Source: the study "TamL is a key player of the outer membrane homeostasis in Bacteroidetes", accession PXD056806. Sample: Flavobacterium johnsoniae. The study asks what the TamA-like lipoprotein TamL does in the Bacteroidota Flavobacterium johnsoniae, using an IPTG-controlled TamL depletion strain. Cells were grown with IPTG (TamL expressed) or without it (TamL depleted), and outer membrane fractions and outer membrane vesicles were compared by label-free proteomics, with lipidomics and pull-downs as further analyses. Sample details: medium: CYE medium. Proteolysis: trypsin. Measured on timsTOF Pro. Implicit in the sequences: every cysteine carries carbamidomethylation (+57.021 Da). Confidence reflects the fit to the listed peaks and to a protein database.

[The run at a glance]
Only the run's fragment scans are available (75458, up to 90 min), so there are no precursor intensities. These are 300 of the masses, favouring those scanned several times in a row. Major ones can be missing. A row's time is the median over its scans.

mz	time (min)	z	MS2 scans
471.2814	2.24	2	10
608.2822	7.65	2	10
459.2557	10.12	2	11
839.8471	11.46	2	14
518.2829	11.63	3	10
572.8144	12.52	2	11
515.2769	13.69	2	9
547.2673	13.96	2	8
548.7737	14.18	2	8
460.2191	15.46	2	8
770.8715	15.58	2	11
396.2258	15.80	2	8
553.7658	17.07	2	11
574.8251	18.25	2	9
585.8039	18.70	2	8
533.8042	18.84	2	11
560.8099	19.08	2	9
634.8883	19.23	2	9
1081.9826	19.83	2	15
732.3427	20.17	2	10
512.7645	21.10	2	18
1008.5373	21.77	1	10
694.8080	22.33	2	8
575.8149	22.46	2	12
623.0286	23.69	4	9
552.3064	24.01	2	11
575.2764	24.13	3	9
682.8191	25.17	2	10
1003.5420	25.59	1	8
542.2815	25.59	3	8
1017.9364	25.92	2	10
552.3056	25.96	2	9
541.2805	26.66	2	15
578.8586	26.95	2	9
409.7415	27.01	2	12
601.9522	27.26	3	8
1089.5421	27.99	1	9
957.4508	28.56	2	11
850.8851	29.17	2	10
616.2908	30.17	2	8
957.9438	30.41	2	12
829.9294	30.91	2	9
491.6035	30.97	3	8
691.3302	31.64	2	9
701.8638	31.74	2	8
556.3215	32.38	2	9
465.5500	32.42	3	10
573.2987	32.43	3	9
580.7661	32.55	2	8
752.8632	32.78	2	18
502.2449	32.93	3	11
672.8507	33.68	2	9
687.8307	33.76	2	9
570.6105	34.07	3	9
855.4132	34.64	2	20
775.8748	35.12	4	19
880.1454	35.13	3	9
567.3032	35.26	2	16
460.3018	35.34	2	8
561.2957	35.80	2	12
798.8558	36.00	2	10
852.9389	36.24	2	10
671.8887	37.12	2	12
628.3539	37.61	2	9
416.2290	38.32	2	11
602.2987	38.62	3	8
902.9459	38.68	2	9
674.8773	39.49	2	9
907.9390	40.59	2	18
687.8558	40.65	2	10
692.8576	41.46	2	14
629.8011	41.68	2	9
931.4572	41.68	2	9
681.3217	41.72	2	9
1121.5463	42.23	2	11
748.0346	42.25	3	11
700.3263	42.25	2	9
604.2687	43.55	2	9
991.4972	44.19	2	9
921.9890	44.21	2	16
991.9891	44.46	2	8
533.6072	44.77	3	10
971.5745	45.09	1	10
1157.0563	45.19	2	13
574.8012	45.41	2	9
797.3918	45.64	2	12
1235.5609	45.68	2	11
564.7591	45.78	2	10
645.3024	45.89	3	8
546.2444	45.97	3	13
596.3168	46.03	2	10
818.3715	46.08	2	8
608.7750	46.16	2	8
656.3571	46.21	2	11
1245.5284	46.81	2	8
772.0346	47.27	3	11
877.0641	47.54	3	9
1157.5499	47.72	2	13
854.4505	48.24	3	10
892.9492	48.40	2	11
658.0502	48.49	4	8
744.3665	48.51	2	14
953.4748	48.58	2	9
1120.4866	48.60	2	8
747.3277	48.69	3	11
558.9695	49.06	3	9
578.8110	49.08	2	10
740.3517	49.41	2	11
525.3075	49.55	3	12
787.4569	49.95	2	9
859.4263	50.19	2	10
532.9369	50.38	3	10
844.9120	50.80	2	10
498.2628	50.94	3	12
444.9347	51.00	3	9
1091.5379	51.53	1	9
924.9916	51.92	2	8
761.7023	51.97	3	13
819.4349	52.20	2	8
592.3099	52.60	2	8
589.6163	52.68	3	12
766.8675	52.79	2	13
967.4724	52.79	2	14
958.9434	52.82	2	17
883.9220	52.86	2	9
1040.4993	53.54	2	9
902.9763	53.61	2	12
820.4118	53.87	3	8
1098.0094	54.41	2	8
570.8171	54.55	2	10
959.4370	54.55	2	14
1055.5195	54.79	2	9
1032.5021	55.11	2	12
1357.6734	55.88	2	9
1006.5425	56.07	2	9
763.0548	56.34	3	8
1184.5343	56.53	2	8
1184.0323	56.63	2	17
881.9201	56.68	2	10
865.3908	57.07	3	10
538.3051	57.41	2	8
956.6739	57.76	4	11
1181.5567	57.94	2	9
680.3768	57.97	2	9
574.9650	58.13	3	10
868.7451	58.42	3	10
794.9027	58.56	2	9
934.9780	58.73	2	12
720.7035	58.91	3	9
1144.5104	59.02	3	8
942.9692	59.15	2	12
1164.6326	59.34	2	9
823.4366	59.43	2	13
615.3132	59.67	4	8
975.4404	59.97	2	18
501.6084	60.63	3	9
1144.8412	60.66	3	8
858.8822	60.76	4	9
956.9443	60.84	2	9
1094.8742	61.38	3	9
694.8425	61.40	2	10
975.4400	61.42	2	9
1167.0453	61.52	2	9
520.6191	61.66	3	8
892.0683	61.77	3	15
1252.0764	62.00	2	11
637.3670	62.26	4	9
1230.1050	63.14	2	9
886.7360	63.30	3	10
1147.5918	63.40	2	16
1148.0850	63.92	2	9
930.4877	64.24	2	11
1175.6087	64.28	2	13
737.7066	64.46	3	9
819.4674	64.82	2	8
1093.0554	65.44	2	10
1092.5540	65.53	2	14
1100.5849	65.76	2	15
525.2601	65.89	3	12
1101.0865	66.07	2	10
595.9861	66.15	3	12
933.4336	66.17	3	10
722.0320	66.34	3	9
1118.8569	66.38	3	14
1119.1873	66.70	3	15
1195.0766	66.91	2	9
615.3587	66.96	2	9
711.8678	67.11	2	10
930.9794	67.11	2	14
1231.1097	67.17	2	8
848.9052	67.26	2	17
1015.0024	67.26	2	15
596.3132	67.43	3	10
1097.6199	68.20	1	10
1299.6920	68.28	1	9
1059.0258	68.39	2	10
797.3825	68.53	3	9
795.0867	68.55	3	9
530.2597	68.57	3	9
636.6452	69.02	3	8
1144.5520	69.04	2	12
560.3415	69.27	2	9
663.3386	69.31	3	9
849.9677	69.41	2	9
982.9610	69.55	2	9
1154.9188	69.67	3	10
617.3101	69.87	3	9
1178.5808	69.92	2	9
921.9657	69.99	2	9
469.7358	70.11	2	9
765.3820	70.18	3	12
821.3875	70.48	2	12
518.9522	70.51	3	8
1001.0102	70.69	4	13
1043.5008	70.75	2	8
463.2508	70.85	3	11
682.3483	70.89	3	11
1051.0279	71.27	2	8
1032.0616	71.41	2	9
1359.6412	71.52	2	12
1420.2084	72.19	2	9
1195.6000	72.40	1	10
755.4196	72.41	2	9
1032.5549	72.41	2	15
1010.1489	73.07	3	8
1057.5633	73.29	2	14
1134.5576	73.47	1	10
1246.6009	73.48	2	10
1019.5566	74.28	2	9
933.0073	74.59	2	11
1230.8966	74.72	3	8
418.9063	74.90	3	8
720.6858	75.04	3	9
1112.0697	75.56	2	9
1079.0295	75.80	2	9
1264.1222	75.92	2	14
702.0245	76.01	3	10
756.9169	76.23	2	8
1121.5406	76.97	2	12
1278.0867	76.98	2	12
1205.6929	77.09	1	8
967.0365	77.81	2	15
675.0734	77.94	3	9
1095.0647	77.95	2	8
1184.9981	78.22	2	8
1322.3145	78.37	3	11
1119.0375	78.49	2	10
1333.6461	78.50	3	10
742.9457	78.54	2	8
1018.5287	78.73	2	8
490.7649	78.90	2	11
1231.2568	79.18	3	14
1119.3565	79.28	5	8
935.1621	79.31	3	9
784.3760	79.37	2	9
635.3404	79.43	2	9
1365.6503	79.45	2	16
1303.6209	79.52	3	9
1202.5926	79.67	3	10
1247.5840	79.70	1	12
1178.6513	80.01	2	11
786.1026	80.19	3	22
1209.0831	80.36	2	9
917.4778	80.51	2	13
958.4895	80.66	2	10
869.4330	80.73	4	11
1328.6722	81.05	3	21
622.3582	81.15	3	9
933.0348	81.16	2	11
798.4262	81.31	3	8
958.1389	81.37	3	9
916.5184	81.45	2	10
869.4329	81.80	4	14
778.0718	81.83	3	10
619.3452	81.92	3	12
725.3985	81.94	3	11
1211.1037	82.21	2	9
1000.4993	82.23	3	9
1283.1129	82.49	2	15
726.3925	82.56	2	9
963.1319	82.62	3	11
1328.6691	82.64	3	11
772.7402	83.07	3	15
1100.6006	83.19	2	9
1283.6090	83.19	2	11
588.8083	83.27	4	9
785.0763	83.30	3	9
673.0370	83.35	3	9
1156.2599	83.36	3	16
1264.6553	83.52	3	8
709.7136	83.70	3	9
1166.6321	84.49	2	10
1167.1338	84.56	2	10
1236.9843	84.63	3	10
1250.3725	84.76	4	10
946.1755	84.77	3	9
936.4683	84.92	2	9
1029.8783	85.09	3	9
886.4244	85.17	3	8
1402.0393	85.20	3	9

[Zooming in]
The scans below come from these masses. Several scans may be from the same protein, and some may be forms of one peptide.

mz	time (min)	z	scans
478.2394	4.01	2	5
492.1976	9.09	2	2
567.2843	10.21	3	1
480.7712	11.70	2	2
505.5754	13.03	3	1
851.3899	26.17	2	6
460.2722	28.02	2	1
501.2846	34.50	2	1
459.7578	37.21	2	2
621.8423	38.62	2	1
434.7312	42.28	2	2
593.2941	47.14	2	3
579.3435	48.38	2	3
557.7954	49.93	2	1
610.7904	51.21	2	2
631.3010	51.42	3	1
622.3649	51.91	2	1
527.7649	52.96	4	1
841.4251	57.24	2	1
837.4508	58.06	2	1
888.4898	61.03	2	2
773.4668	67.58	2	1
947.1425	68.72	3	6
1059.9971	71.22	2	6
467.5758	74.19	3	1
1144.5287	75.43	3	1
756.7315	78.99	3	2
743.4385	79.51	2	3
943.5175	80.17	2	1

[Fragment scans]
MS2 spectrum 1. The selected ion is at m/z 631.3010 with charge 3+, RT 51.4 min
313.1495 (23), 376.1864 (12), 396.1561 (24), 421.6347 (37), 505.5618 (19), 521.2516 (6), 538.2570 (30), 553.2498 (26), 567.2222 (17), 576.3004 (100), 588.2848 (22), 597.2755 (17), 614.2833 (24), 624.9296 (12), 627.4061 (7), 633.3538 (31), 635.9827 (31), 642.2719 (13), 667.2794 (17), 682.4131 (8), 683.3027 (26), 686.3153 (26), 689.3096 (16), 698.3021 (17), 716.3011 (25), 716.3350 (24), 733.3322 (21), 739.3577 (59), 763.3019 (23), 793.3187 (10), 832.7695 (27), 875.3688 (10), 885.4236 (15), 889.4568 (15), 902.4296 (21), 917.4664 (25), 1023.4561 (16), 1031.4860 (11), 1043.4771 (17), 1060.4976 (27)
Interpreted peaks: y3+ +DNK (376.1864); y5+ +SL (576.3004); y6+ +Y (739.3577); y7+ +Y (902.4296); y9+ +AS (1060.4976); b7+ (733.3322); y9-NH3+ (1043.4771); y12-NH3++ (686.3153); b6-H2O+ (614.2833); b7-NH3+ (716.3011); b9-H2O+ (885.4236)
Match: ISSDTQTVASYYSLDNK (90%)

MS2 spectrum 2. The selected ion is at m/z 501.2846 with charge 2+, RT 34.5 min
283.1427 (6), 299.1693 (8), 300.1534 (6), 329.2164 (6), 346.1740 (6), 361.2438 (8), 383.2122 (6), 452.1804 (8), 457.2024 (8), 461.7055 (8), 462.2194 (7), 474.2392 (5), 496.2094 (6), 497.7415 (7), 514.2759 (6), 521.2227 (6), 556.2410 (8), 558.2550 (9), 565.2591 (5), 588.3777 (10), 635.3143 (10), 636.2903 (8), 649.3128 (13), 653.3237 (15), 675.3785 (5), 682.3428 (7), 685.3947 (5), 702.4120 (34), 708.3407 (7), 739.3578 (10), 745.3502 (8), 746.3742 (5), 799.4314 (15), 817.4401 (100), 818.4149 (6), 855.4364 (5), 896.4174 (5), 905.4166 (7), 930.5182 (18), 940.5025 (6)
Interpreted peaks: y3+ +TIK (361.2438); y5+ +NI (588.3777); y6+ +N (702.4120); y7+ +D (817.4401); y8+ +L (930.5182); b3+ +ALD (300.1534); y6-NH3+ (685.3947); y7-H2O+ (799.4314); int(LDNN) (457.2024)
Match: ALDNNITIK (99%)

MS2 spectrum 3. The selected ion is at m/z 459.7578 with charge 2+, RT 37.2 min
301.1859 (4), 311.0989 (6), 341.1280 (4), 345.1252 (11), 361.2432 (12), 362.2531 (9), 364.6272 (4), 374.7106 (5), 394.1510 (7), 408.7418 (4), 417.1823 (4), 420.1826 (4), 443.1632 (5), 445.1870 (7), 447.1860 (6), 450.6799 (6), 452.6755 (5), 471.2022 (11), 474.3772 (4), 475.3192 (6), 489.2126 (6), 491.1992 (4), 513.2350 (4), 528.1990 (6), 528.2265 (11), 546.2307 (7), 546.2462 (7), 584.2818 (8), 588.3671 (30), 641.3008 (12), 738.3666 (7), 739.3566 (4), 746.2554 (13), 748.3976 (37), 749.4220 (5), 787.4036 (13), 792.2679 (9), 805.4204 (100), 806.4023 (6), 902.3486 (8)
Interpreted peaks: y3+ +TIK (361.2432); y5+ +NL (588.3671); y6+ +C (748.3976); y6++ (374.7106); y7+ +G (805.4204); b4+ (445.1870); y7-H2O+ (787.4036); b6-H2O+ (641.3008); int(CNLT) (489.2126)
Match: IGCNLTIK (99%)

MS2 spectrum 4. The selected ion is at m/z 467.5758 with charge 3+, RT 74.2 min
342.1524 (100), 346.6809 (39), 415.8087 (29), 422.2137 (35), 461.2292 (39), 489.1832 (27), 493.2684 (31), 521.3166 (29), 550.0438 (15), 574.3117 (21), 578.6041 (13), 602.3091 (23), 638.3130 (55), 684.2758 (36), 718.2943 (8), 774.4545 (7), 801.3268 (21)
Interpreted peaks: y4+ (521.3166); b3+ +GFH (342.1524); b5+ +FL (602.3091); a5+ (574.3117)
Match: GFHFLYDNFLK (90%)

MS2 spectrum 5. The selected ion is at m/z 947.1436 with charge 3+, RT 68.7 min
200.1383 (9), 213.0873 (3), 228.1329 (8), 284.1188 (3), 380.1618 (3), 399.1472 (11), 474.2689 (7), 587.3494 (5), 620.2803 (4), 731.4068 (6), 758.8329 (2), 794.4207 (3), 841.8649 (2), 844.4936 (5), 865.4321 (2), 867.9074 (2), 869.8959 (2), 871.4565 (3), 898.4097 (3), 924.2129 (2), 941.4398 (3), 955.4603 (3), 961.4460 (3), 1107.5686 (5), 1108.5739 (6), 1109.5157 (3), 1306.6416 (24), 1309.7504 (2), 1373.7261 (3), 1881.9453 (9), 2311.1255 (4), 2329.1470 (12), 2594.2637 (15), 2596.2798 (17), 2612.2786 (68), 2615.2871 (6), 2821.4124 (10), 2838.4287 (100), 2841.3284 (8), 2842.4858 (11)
Interpreted peaks: y4+ (474.2689); y5+ +L (587.3494); y7+ +GS (731.4068); y8+ +I (844.4936); y14+ (1373.7261); y23++ (1107.5686); y24+ +D (2329.1470); y27+ +PDA (2612.2786); y27++ (1306.6416); b2+ +NI (228.1329); b11+ (1109.5157); y24-H2O+ (2311.1255); y27-H2O+ (2594.2637); a2+ (200.1383); int(PD) (213.0873); int(PDAD) (399.1472)
Match: NIPDADPESGLGSNVGSQGLSIGSLPTTR (90%)

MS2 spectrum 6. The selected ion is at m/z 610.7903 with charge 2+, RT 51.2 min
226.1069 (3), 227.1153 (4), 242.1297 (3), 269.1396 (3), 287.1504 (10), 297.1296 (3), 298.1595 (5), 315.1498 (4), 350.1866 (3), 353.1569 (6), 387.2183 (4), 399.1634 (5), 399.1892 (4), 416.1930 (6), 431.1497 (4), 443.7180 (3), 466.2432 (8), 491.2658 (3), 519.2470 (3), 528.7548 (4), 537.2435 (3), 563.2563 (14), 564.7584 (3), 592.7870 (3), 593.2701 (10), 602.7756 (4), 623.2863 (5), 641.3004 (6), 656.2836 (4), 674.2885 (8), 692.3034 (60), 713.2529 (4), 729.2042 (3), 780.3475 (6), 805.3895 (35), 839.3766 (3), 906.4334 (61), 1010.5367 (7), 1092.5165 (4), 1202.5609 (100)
Interpreted peaks: y4+ (563.2563); y5+ +E (692.3034); y6+ +L (805.3895); y7+ +T (906.4334); y8+ +W (1092.5165); b2+ +QW (315.1498); b3+ +T (416.1930); y5-H2O+ (674.2885); b3-NH3+ (399.1634); b5-NH3+ (641.3004); a2+ (287.1504)
Match: QWTLEECVR (99%)

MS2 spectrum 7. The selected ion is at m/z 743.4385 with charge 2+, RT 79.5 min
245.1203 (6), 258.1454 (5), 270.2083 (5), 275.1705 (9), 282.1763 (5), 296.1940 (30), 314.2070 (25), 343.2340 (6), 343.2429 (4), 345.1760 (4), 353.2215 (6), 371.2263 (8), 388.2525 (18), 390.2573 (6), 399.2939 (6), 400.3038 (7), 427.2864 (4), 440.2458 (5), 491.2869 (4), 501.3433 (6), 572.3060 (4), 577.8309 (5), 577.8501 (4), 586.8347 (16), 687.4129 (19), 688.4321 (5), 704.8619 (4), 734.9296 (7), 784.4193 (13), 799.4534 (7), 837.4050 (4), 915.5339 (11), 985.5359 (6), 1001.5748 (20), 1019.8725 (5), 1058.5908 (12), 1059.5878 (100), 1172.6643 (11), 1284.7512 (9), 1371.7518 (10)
Interpreted peaks: y2+ +QK (275.1705); y3+ +I (388.2525); y4+ +I (501.3433); y5+ +W (687.4129); y7+ +N(+0.98)L (915.5339); y9+ +GS (1059.5878); y10+ +I (1172.6643); y10++ (586.8347); b3+ +ISL (314.2070); b4+ +I (427.2864); b8+ (799.4534); b9+ +W (985.5359); y2-NH3+ (258.1454); y3-NH3+ (371.2263); y10-H2O++ (577.8309); b3-H2O+ (296.1940); a4+ (399.2939); precursor-NH3++ (734.9296)
Match: ISLIGSN(+0.98)LWIIQK (80%)

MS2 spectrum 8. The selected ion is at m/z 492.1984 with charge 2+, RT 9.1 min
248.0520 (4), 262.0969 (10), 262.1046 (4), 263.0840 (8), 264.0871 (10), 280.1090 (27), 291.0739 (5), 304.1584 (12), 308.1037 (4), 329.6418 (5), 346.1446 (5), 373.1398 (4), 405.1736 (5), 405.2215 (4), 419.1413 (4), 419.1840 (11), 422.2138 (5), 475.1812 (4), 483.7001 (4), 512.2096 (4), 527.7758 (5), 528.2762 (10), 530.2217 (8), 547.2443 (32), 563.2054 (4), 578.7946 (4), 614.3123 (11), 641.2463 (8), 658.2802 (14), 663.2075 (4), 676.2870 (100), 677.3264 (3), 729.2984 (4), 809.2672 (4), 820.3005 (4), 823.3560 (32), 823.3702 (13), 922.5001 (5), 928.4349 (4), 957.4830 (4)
Interpreted peaks: y2+ +ER (304.1584); y3+ +D (419.1840); y4+ +Q (547.2443); y5+ +E (676.2870); y6+ +F (823.3560); b2+ +CF (308.1037); b6+ (809.2672); y4-NH3+ (530.2217); y5-H2O+ (658.2802); y5-H2O++ (329.6418); b3-H2O+ (419.1413); b5-NH3+ (663.2075); a2+ (280.1090); int(FEQ) (405.1736)
Match: CFEQDER (99%)

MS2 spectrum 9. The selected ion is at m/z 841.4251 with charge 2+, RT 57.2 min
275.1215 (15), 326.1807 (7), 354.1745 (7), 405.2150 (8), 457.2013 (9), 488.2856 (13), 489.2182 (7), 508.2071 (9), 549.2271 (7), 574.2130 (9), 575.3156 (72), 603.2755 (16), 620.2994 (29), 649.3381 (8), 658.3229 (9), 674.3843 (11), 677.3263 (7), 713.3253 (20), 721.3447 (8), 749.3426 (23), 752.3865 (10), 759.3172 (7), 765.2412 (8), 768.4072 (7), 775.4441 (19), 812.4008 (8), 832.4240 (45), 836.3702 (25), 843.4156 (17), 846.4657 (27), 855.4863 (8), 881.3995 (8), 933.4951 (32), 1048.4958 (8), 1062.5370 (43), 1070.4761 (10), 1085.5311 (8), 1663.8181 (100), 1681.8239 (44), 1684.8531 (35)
Interpreted peaks: y4+ (488.2856); y5+ +S (575.3156); y6+ +V (674.3843); y7+ +T (775.4441); y8+ +A (846.4657); y9+ +S (933.4951); y10+ +E (1062.5370); b6+ (620.2994); b7+ +E (749.3426); b8+ +S (836.3702); b6-NH3+ (603.2755); a7+ (721.3447); precursor-H2O++ (832.4240); precursor+ (1681.8239)
Match: GALNTYESATVSLEAR (90%)

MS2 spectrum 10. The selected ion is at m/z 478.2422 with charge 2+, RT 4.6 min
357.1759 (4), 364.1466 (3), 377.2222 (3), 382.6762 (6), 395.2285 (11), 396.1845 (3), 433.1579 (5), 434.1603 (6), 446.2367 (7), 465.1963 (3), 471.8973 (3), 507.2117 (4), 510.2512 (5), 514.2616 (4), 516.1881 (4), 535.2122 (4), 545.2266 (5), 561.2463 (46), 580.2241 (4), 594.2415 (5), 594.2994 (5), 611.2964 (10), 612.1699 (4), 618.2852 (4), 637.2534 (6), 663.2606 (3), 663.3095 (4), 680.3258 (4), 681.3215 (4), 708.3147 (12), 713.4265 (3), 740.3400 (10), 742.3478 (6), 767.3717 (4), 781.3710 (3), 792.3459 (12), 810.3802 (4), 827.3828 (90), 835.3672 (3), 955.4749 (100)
Interpreted peaks: y3+ +FTK (395.2285); y4+ +D (510.2512); y5+ +T (611.2964); y6+ +E (740.3400); b5+ (561.2463); b6+ +F (708.3147); int(TDF) (364.1466); int(TDFT) (465.1963)
Match: KSETDFTK (99%)

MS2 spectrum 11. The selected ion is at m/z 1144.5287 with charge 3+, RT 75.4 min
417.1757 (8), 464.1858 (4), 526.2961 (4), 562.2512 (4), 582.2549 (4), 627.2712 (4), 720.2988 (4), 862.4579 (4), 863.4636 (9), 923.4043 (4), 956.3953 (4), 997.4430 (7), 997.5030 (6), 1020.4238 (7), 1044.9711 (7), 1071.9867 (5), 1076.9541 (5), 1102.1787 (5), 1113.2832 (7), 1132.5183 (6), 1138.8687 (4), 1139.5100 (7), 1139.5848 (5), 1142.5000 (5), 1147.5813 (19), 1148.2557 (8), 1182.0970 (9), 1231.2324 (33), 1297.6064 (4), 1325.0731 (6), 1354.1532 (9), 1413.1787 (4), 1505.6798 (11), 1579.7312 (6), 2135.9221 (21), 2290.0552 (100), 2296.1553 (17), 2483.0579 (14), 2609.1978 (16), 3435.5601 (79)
Interpreted peaks: y7+ (862.4579); y24++ (1354.1532); b8+ (923.4043); b18++ (1020.4238); b19++ +I (1076.9541); b20++ +M (1142.5000); b22+ +AQ (2483.0579); b19-NH3+ (2135.9221); b24-H2O++ (1325.0731); precursor-NH3+++ (1138.8687)
Match: EFADFDVVDDTNAKDENNIMAQSPIDIYNK (60%)

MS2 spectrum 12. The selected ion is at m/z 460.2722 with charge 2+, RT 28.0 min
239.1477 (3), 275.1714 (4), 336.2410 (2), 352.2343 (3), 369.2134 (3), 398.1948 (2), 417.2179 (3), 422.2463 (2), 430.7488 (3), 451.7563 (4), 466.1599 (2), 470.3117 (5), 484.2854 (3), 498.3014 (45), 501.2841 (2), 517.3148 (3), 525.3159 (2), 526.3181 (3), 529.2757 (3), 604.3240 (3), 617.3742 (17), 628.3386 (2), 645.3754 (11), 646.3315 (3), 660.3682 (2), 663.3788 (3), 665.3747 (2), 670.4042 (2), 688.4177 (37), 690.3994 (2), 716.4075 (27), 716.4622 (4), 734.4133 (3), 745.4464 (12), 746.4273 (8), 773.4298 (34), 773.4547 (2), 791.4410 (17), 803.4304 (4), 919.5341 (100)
Interpreted peaks: y3+ +AGK (275.1714); y4+ +F (422.2463); b4+ (498.3014); b5+ +F (645.3754); b6+ +A (716.4075); b7+ +G (773.4298); y7-NH3+ (803.4304); b2-NH3+ (239.1477); b3-NH3+ (352.2343); b5-NH3+ (628.3386); a4+ (470.3117); a5+ (617.3742); a6+ (688.4177); precursor-NH3++ (451.7563); precursor+ (919.5341)
Match: VRIEFAGK (95%)

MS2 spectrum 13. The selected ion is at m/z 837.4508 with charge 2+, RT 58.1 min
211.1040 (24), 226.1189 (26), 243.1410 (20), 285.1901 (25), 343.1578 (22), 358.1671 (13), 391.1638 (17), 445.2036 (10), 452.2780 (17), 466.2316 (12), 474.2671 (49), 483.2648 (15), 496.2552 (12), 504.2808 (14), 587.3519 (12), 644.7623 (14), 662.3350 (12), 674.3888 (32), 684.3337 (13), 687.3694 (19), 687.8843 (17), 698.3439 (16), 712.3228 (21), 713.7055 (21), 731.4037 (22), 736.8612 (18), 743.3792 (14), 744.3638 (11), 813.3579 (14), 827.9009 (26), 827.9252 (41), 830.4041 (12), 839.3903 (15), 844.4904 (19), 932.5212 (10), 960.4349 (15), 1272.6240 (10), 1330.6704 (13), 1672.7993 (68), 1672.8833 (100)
Compared with scan 5, the neutral mass is about 1165.52 Da lighter. Shared peaks include scan 5's y4+, y5+, y7+ and y8+.
Interpreted peaks: y4+ (474.2671); y5+ +L (587.3519); y6+ +S (674.3888); y7+ +G (731.4037); y8+ +I (844.4904); y14++ (687.3694); b4+ (358.1671); b5+ +S (445.2036); b8+ +QGL (743.3792); b9+ +S (830.4041)
Match: SNVGSQGLSIGSLPTTR (90%)

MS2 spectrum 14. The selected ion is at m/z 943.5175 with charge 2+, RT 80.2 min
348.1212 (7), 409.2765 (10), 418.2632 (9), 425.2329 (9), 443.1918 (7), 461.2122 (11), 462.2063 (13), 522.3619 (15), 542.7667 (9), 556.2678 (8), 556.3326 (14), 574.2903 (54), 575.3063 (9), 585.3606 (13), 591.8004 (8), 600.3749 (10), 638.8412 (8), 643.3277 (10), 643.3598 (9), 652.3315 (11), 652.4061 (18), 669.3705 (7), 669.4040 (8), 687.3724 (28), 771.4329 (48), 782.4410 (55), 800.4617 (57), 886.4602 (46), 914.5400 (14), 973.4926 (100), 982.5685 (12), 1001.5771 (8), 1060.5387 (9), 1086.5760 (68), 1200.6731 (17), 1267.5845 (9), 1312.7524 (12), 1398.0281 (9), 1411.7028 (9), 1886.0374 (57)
Interpreted peaks: y5+ (575.3063); y7+ +PV (771.4329); y8+ +D (886.4602); y9+ +S (973.4926); y10+ +I (1086.5760); y12+ +LL (1312.7524); b5+ (574.2903); b6+ +L (687.3724); b7+ +L (800.4617); b4-H2O+ (443.1918); b6-H2O+ (669.3705); b7-H2O+ (782.4410); b9-H2O+ (982.5685); precursor+ (1886.0374); int(MES) (348.1212)
Match: IMESILLISDPVLEGTR (99%)

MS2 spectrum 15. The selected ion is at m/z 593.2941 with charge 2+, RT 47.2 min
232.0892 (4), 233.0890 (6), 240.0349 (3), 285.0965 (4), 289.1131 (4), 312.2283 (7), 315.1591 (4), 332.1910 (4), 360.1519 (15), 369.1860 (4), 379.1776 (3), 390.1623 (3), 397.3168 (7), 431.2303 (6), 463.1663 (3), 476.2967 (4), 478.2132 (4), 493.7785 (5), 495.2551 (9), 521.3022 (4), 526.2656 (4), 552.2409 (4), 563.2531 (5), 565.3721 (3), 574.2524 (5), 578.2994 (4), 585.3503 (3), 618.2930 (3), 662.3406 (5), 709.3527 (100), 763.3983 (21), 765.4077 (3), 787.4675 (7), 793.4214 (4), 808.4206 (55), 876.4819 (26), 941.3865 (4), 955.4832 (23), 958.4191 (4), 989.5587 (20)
Interpreted peaks: y3+ +NAK (332.1910); y4+ +Y (495.2551); y6+ +DV (709.3527); y7+ +V (808.4206); y8+ +F (955.4832); b3-H2O+ (360.1519); b5-H2O+ (574.2524)
Match: ETFVDVYNAK (99%)

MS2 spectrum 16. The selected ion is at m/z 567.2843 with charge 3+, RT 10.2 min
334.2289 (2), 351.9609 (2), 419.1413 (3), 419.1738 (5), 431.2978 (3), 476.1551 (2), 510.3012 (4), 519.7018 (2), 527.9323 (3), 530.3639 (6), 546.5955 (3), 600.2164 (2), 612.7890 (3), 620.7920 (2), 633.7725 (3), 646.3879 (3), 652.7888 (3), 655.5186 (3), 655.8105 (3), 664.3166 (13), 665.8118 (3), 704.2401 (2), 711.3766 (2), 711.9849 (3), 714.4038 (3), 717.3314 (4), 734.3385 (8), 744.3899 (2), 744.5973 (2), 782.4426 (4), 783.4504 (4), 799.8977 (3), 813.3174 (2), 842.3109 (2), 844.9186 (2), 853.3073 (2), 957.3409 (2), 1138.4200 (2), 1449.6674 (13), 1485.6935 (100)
Interpreted peaks: y4+ (431.2978); y5+ +V (530.3639); y7+ +HD (782.4426); y11++ (620.7920); y12++ +S (664.3166); y14+ +GT (1485.6935); y15++ +I (799.8977); y12-NH3++ (655.8105); y14-H2O++ (734.3385); b10-NH3++ (519.7018); int(TSDD) (419.1413)
Match: TIGTSDDNNHDVVKGK (90%)

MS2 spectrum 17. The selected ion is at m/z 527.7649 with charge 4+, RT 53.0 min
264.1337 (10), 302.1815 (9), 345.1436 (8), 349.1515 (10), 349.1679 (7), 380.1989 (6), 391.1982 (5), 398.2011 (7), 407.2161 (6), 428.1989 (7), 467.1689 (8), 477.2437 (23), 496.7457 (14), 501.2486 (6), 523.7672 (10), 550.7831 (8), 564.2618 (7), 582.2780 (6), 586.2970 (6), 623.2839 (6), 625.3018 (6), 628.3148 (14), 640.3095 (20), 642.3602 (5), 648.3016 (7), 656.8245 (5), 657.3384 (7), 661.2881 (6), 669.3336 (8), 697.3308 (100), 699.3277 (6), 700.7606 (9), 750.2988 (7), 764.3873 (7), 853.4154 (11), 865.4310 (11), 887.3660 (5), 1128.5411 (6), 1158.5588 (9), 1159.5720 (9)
Interpreted peaks: y5+ (657.3384); y7+ +AH (865.4310); y10++ +VQY (628.3148); y11++ +G (656.8245); b5+ (477.2437); b6+ +Y (640.3095); b7+ +G (697.3308); b7++ (349.1679); b9+ +VG (853.4154); b6-NH3+ (623.2839); a7+ (669.3336); int(YGGA) (349.1515); int(VQY) (391.1982)
Match: KYGGAYGVGVQYAHEMLKH (90%)

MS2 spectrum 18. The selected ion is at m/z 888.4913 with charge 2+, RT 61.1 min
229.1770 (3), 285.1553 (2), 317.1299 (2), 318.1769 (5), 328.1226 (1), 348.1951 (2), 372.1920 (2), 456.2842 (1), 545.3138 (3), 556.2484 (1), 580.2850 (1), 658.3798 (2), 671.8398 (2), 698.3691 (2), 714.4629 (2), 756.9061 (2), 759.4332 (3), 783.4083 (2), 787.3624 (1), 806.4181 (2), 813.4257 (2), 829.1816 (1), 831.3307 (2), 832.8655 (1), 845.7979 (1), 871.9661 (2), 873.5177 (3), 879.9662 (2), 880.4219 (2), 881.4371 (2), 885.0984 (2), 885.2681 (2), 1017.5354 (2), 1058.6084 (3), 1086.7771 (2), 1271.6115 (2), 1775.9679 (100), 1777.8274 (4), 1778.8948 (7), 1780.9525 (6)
Interpreted peaks: y3+ +GNK (318.1769); y6+ +AGV (545.3138); y7+ +I (658.3798); y8+ +T (759.4332); b10+ (1017.5354); b17-H2O++ (806.4181); precursor-NH3++ (879.9662); precursor+ (1775.9679)
Match: VKGADTFNALTIAGVGNK (60%)

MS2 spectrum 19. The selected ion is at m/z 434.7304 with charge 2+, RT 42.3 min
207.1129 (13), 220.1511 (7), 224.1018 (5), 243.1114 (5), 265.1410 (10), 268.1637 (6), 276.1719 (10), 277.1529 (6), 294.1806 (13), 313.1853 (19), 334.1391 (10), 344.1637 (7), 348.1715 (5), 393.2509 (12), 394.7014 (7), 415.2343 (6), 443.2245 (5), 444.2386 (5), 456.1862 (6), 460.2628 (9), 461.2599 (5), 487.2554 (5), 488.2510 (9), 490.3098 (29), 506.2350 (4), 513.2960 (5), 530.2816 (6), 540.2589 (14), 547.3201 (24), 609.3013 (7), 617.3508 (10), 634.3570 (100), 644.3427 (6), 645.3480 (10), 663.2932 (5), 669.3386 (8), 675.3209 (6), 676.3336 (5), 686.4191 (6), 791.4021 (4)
Interpreted peaks: y2+ +FK (294.1806); y3+ +V (393.2509); y4+ +P (490.3098); y5+ +G (547.3201); y6+ +S (634.3570); y2-H2O+ (276.1719); y2-NH3+ (277.1529); a2+ (207.1129)
Match: SFSGPVFK (99%)

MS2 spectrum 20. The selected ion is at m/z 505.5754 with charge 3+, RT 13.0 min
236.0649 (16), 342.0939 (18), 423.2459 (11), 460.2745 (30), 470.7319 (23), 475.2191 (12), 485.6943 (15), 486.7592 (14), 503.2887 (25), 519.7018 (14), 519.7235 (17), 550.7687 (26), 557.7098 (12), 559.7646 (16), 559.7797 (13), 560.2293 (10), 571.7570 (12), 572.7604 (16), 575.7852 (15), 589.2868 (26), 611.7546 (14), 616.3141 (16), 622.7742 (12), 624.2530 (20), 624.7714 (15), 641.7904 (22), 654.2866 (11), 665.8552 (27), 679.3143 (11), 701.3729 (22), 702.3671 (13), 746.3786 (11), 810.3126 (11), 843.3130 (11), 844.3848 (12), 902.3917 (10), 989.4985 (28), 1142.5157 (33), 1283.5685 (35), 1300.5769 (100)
Interpreted peaks: y4+ (460.2745); y8++ (470.7319); y10+ +SD (1142.5157); y10++ (571.7570); y12+ +GT (1300.5769); y9-NH3++ (519.7235); y12-NH3+ (1283.5685); y12-H2O++ (641.7904); b10-NH3++ (519.7018)
Match: TIGTSDDNNHDVVK (90%)

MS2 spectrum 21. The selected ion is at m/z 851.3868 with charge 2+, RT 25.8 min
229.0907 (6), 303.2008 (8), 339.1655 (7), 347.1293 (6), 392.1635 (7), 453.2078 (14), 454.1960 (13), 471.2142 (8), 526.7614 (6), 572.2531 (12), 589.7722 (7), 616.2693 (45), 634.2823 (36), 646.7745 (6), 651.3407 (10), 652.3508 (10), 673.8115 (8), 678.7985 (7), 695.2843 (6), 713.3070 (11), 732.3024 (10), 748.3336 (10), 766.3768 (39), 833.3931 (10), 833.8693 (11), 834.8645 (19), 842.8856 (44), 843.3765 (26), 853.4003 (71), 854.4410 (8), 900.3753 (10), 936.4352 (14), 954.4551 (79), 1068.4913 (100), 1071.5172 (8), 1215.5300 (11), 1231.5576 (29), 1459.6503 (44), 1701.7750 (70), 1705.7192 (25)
Interpreted peaks: no assignments
Match: no confident match

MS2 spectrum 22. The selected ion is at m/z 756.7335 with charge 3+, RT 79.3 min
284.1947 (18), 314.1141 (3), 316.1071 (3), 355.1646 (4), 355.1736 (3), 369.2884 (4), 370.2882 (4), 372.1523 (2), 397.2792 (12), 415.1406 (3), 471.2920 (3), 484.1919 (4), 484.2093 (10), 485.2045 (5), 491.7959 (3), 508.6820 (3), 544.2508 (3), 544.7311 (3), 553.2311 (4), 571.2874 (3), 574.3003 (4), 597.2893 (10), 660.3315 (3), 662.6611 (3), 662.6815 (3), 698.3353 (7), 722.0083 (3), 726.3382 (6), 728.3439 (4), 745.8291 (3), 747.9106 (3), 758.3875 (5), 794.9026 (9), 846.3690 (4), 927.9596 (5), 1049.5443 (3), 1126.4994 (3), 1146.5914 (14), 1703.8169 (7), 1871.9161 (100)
Interpreted peaks: no assignments
Match: unassigned

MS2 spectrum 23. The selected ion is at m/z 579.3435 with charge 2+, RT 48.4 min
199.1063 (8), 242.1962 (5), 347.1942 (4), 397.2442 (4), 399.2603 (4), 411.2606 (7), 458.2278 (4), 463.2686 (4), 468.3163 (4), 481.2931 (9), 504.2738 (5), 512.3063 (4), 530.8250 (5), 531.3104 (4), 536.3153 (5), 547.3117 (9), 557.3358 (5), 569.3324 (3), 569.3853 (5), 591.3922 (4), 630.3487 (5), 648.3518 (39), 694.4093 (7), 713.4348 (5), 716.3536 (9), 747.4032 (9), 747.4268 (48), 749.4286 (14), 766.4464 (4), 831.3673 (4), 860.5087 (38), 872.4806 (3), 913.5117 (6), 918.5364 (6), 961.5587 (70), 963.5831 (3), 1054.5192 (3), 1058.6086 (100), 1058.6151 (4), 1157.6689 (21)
Interpreted peaks: y3+ +AEK (347.1942); y5+ +TV (547.3117); y6+ +T (648.3518); y7+ +V (747.4268); y8+ +I (860.5087); y9+ +T (961.5587); y10+ +P (1058.6086); b4+ (411.2606); y6-H2O+ (630.3487); b7-H2O+ (694.4093); int(PT) (199.1063); int(PTIVT) (512.3063)
Match: VPTIVTTVAEK (99%)

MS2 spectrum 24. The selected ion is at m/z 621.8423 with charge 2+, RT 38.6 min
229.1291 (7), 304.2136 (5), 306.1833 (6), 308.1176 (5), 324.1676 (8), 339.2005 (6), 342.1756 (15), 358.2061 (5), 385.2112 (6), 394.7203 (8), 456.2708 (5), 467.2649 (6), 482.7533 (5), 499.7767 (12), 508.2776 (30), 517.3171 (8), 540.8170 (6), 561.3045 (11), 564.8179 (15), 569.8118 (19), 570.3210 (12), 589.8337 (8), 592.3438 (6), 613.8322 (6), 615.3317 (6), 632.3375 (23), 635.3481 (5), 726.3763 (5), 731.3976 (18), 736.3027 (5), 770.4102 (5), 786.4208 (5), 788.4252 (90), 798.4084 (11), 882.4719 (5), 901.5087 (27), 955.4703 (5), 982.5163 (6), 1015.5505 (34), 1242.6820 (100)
Interpreted peaks: y4+ (517.3171); y5+ +D (632.3375); y6+ +V (731.3976); y7+ +G (788.4252); y7++ (394.7203); y8+ +L (901.5087); y9+ +N (1015.5505); y9++ (508.2776); y10++ +I (564.8179); b3+ +NIN (342.1756); b7+ (726.3763); y7-H2O+ (770.4102); b3-H2O+ (324.1676); precursor+ (1242.6820)
Match: NINLGVDVDRK (99%)

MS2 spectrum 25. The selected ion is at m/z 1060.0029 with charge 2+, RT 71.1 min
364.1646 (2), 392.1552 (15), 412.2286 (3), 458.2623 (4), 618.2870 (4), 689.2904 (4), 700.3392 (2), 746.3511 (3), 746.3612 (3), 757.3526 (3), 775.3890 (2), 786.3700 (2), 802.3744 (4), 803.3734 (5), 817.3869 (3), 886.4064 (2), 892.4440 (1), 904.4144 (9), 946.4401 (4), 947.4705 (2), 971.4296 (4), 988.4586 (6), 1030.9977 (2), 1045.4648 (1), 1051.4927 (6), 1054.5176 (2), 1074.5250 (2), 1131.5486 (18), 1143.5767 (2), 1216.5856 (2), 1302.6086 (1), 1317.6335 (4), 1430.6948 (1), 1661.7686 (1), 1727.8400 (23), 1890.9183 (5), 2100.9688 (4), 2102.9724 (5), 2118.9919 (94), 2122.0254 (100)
Interpreted peaks: y4+ (458.2623); y5+ +C (618.2870); y6+ +Q (746.3511); y7+ +A (817.3869); y8+ +S (904.4144); y10+ +GI (1074.5250); y11+ +G (1131.5486); y12+ +W (1317.6335); y13+ +L (1430.6948); y16+ +PAE (1727.8400); y17+ +Y (1890.9183); b3+ +NNY (392.1552); b6+ +PAE (689.2904); b7+ +L (802.3744); b8+ +W (988.4586); b9+ +G (1045.4648); b12+ +GIS (1302.6086); b15+ +AQC (1661.7686); y8-H2O+ (886.4064); b8-NH3+ (971.4296); a3+ (364.1646); precursor-NH3++ (1051.4927); precursor+ (2118.9919)
Match: NNYPAELWGGISAQCPVDK (99%)

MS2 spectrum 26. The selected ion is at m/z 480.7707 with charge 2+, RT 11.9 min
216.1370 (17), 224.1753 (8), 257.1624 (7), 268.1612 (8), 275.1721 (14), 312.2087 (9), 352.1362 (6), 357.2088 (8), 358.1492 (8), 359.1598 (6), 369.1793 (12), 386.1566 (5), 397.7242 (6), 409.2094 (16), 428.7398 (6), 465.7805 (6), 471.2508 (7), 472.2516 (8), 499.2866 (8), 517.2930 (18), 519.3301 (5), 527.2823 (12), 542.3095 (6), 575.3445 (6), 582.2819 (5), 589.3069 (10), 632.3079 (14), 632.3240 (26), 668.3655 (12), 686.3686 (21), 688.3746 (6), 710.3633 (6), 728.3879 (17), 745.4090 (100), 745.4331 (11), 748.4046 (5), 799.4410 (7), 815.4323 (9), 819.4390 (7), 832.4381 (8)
Interpreted peaks: y2+ +QK (275.1721); y4+ +LE (517.2930); y5+ +D (632.3240); y6+ +I (745.4090); b2+ +SK (216.1370); b6+ (686.3686); y2-H2O+ (257.1624); y4-H2O+ (499.2866); y6-NH3+ (728.3879); y7-NH3++ (428.7398); b6-H2O+ (668.3655); precursor-NH3++ (472.2516)
Match: SKIDLEQK (99%)

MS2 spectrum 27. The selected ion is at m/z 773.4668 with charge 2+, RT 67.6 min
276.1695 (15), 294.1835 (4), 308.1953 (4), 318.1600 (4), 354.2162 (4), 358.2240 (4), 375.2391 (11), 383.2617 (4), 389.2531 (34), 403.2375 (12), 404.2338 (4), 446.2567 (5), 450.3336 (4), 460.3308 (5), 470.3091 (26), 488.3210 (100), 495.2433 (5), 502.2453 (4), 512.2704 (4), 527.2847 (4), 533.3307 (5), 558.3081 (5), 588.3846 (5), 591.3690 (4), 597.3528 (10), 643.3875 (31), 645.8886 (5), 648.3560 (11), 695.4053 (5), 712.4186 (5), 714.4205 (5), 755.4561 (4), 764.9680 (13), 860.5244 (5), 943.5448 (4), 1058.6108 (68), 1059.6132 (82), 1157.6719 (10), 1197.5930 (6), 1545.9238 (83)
Interpreted peaks: y4+ (446.2567); y6+ +TT (648.3560); y10+ (1058.6108); y11+ +V (1157.6719); y12++ +K (643.3875); b3+ +IFK (389.2531); b4+ +V (488.3210); y9-H2O+ (943.5448); b4-H2O+ (470.3091); b11-H2O++ (591.3690); precursor+ (1545.9238); int(FK) (276.1695); int(FKV) (375.2391); y10+ M+1 (1059.6132)
Match: IFKVPTIVTTVAEK (90%)

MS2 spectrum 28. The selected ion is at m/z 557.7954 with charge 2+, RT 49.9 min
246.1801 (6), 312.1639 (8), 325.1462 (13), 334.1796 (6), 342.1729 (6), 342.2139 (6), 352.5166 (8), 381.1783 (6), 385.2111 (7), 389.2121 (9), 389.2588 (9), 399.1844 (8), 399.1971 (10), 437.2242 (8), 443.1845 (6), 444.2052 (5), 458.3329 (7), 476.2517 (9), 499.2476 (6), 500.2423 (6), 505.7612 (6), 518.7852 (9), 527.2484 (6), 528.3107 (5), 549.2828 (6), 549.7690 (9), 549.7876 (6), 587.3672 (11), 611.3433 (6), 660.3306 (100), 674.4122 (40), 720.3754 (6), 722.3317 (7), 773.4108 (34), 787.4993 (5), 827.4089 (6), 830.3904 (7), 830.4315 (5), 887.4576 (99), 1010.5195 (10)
Against scan 24, this peptide measures about 128.09 Da lighter. Shared peaks include scan 24's b3+. Shifted by that mass: that scan's y7+ to 660.3306 (y6+ here), y8+ to 773.4108 (y7+ here), y9+ to 887.4576 (y8+ here).
Interpreted peaks: y3+ +VDR (389.2121); y6+ +GVD (660.3306); y7+ +L (773.4108); y8+ +N (887.4576); b3+ +NIN (342.1729); b6+ +LGV (611.3433); b3-NH3+ (325.1462); precursor-NH3++ (549.2828); precursor-NH3++ M+1 (549.7876)
Match: NINLGVDVDR (99%)

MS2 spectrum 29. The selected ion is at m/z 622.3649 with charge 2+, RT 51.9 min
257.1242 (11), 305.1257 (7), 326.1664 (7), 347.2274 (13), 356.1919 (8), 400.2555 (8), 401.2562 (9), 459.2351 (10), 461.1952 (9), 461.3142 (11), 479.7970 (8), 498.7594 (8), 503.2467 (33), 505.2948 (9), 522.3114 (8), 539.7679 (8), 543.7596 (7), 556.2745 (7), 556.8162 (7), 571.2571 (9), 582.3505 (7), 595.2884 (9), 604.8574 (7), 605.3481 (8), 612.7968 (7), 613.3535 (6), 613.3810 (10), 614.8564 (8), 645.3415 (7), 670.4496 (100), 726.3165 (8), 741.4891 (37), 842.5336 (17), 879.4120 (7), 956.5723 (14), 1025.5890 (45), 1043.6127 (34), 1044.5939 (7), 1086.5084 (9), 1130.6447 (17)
Interpreted peaks: y3+ +LSK (347.2274); y6+ +PIL (670.4496); y7+ +A (741.4891); y8+ +T (842.5336); y9+ +N (956.5723); y10+ +S (1043.6127); y10++ (522.3114); y11+ +S (1130.6447); b5+ (503.2467); y10-H2O+ (1025.5890); y11-H2O++ (556.8162); b6-H2O+ (556.2745)
Match: LSSNTAPILLSK (99%)

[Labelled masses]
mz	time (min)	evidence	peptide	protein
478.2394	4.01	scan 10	KSETDFTK	T9SS C-terminal target domain-containing protein (A5FF07)
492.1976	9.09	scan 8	CFEQDER	Hypothetical lipoprotein (A5FNL0)
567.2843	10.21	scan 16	TIGTSDDNNHDVVKGK	Hypothetical lipoprotein (A5FNL0)
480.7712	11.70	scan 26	SKIDLEQK	Outer membrane efflux protein (A5FJB2)
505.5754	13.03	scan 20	TIGTSDDNNHDVVK	Hypothetical lipoprotein (A5FNL0)
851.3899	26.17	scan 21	no label	-
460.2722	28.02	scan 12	VRIEFAGK	T9SS C-terminal target domain-containing protein (A5FF07)
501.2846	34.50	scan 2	ALDNNITIK	Outer membrane efflux protein (A5FJB2)
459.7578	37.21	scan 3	IGCNLTIK	SusC-like TonB-dependent receptor (A5FMY7)
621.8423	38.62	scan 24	NINLGVDVDRK	Fe-S oxidoreductase-like protein (A5FB45)
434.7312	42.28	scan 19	SFSGPVFK	Nicotinamidase-related amidase (A0A1M5QGX3)
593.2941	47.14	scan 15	ETFVDVYNAK	T9SS C-terminal target domain-containing protein (A5FF07)
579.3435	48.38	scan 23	VPTIVTTVAEK	Nicotinamidase-related amidase (A0A1M5QGX3)
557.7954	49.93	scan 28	NINLGVDVDR	Fe-S oxidoreductase-like protein (A5FB45)
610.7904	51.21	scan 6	QWTLEECVR	Outer membrane efflux protein (A5FJB2)
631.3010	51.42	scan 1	ISSDTQTVASYYSLDNK	Hypothetical lipoprotein (A5FNL0)
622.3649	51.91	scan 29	LSSNTAPILLSK	Hypothetical lipoprotein (A5FNL0)
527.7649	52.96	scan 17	KYGGAYGVGVQYAHEMLKH	Nicotinamidase-related amidase (A0A1M5QGX3)
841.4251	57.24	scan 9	GALNTYESATVSLEAR	Outer membrane efflux protein (A5FJB2)
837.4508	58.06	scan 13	SNVGSQGLSIGSLPTTR	SusC-like TonB-dependent receptor (A5FMY7)
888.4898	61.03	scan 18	VKGADTFNALTIAGVGNK (uncertain)	T9SS C-terminal target domain-containing protein (A5FF07), if the peptide is right
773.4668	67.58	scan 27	IFKVPTIVTTVAEK	Nicotinamidase-related amidase (A0A1M5QGX3)
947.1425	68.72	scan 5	NIPDADPESGLGSNVGSQGLSIGSLPTTR	SusC-like TonB-dependent receptor (A5FMY7)
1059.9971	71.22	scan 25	NNYPAELWGGISAQCPVDK	Hypothetical lipoprotein (A5FNL0)
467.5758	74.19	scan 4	GFHFLYDNFLK	DUF3810 domain-containing protein (A5FHA1)
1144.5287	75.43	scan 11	EFADFDVVDDTNAKDENNIMAQSPIDIYNK (uncertain)	Outer membrane efflux protein (A5FJB2), if the peptide is right
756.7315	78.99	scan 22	no label	-
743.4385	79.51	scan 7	ISLIGSN(+0.98)LWIIQK (uncertain)	SusC-like TonB-dependent receptor (A5FMY7), if the peptide is right
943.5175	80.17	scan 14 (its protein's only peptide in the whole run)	IMESILLISDPVLEGTR	DNA polymerase III subunit gamma/tau (A0A1M5UHV9) (rests on one peptide)

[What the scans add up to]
- Scans 1, 8, 16, 20, 25 and 29: 6 peptides of Hypothetical lipoprotein (Fjoh_0174, A5FNL0). These scans cover residues 94-105, 146-152, 162-177, 183-199 and 209-227 of its 250 residues.
- Scans 2, 6, 9 and 26: 4 peptides of Outer membrane efflux protein (Fjoh_1671, A5FJB2). These scans cover residues 27-35, 37-45, 359-366 and 383-398 of its 461 residues. Scan 11 may belong here too.
- Scans 3, 5 and 13: 3 peptides of SusC-like TonB-dependent receptor (Fjoh_0403, A5FMY7). These scans cover residues 1045-1073 and 1075-1082 of its 1083 residues. Scan 7 may belong here too.
- Scans 10, 12 and 15: 3 peptides of T9SS C-terminal target domain-containing protein (Fjoh_3194, A5FF07). These scans cover residues 178-185, 281-288 and 403-412 of its 429 residues. Scan 18 may belong here too.
- Scans 17, 19, 23 and 27: 4 peptides of Nicotinamidase-related amidase (SAMN05444388_10728, A0A1M5QGX3). These scans cover residues 68-89 and 211-229 of its 229 residues.
- Scans 24 and 28: 2 peptides of Fe-S oxidoreductase-like protein (Fjoh_4583, A5FB45). These scans cover residues 30-40 of its 443 residues.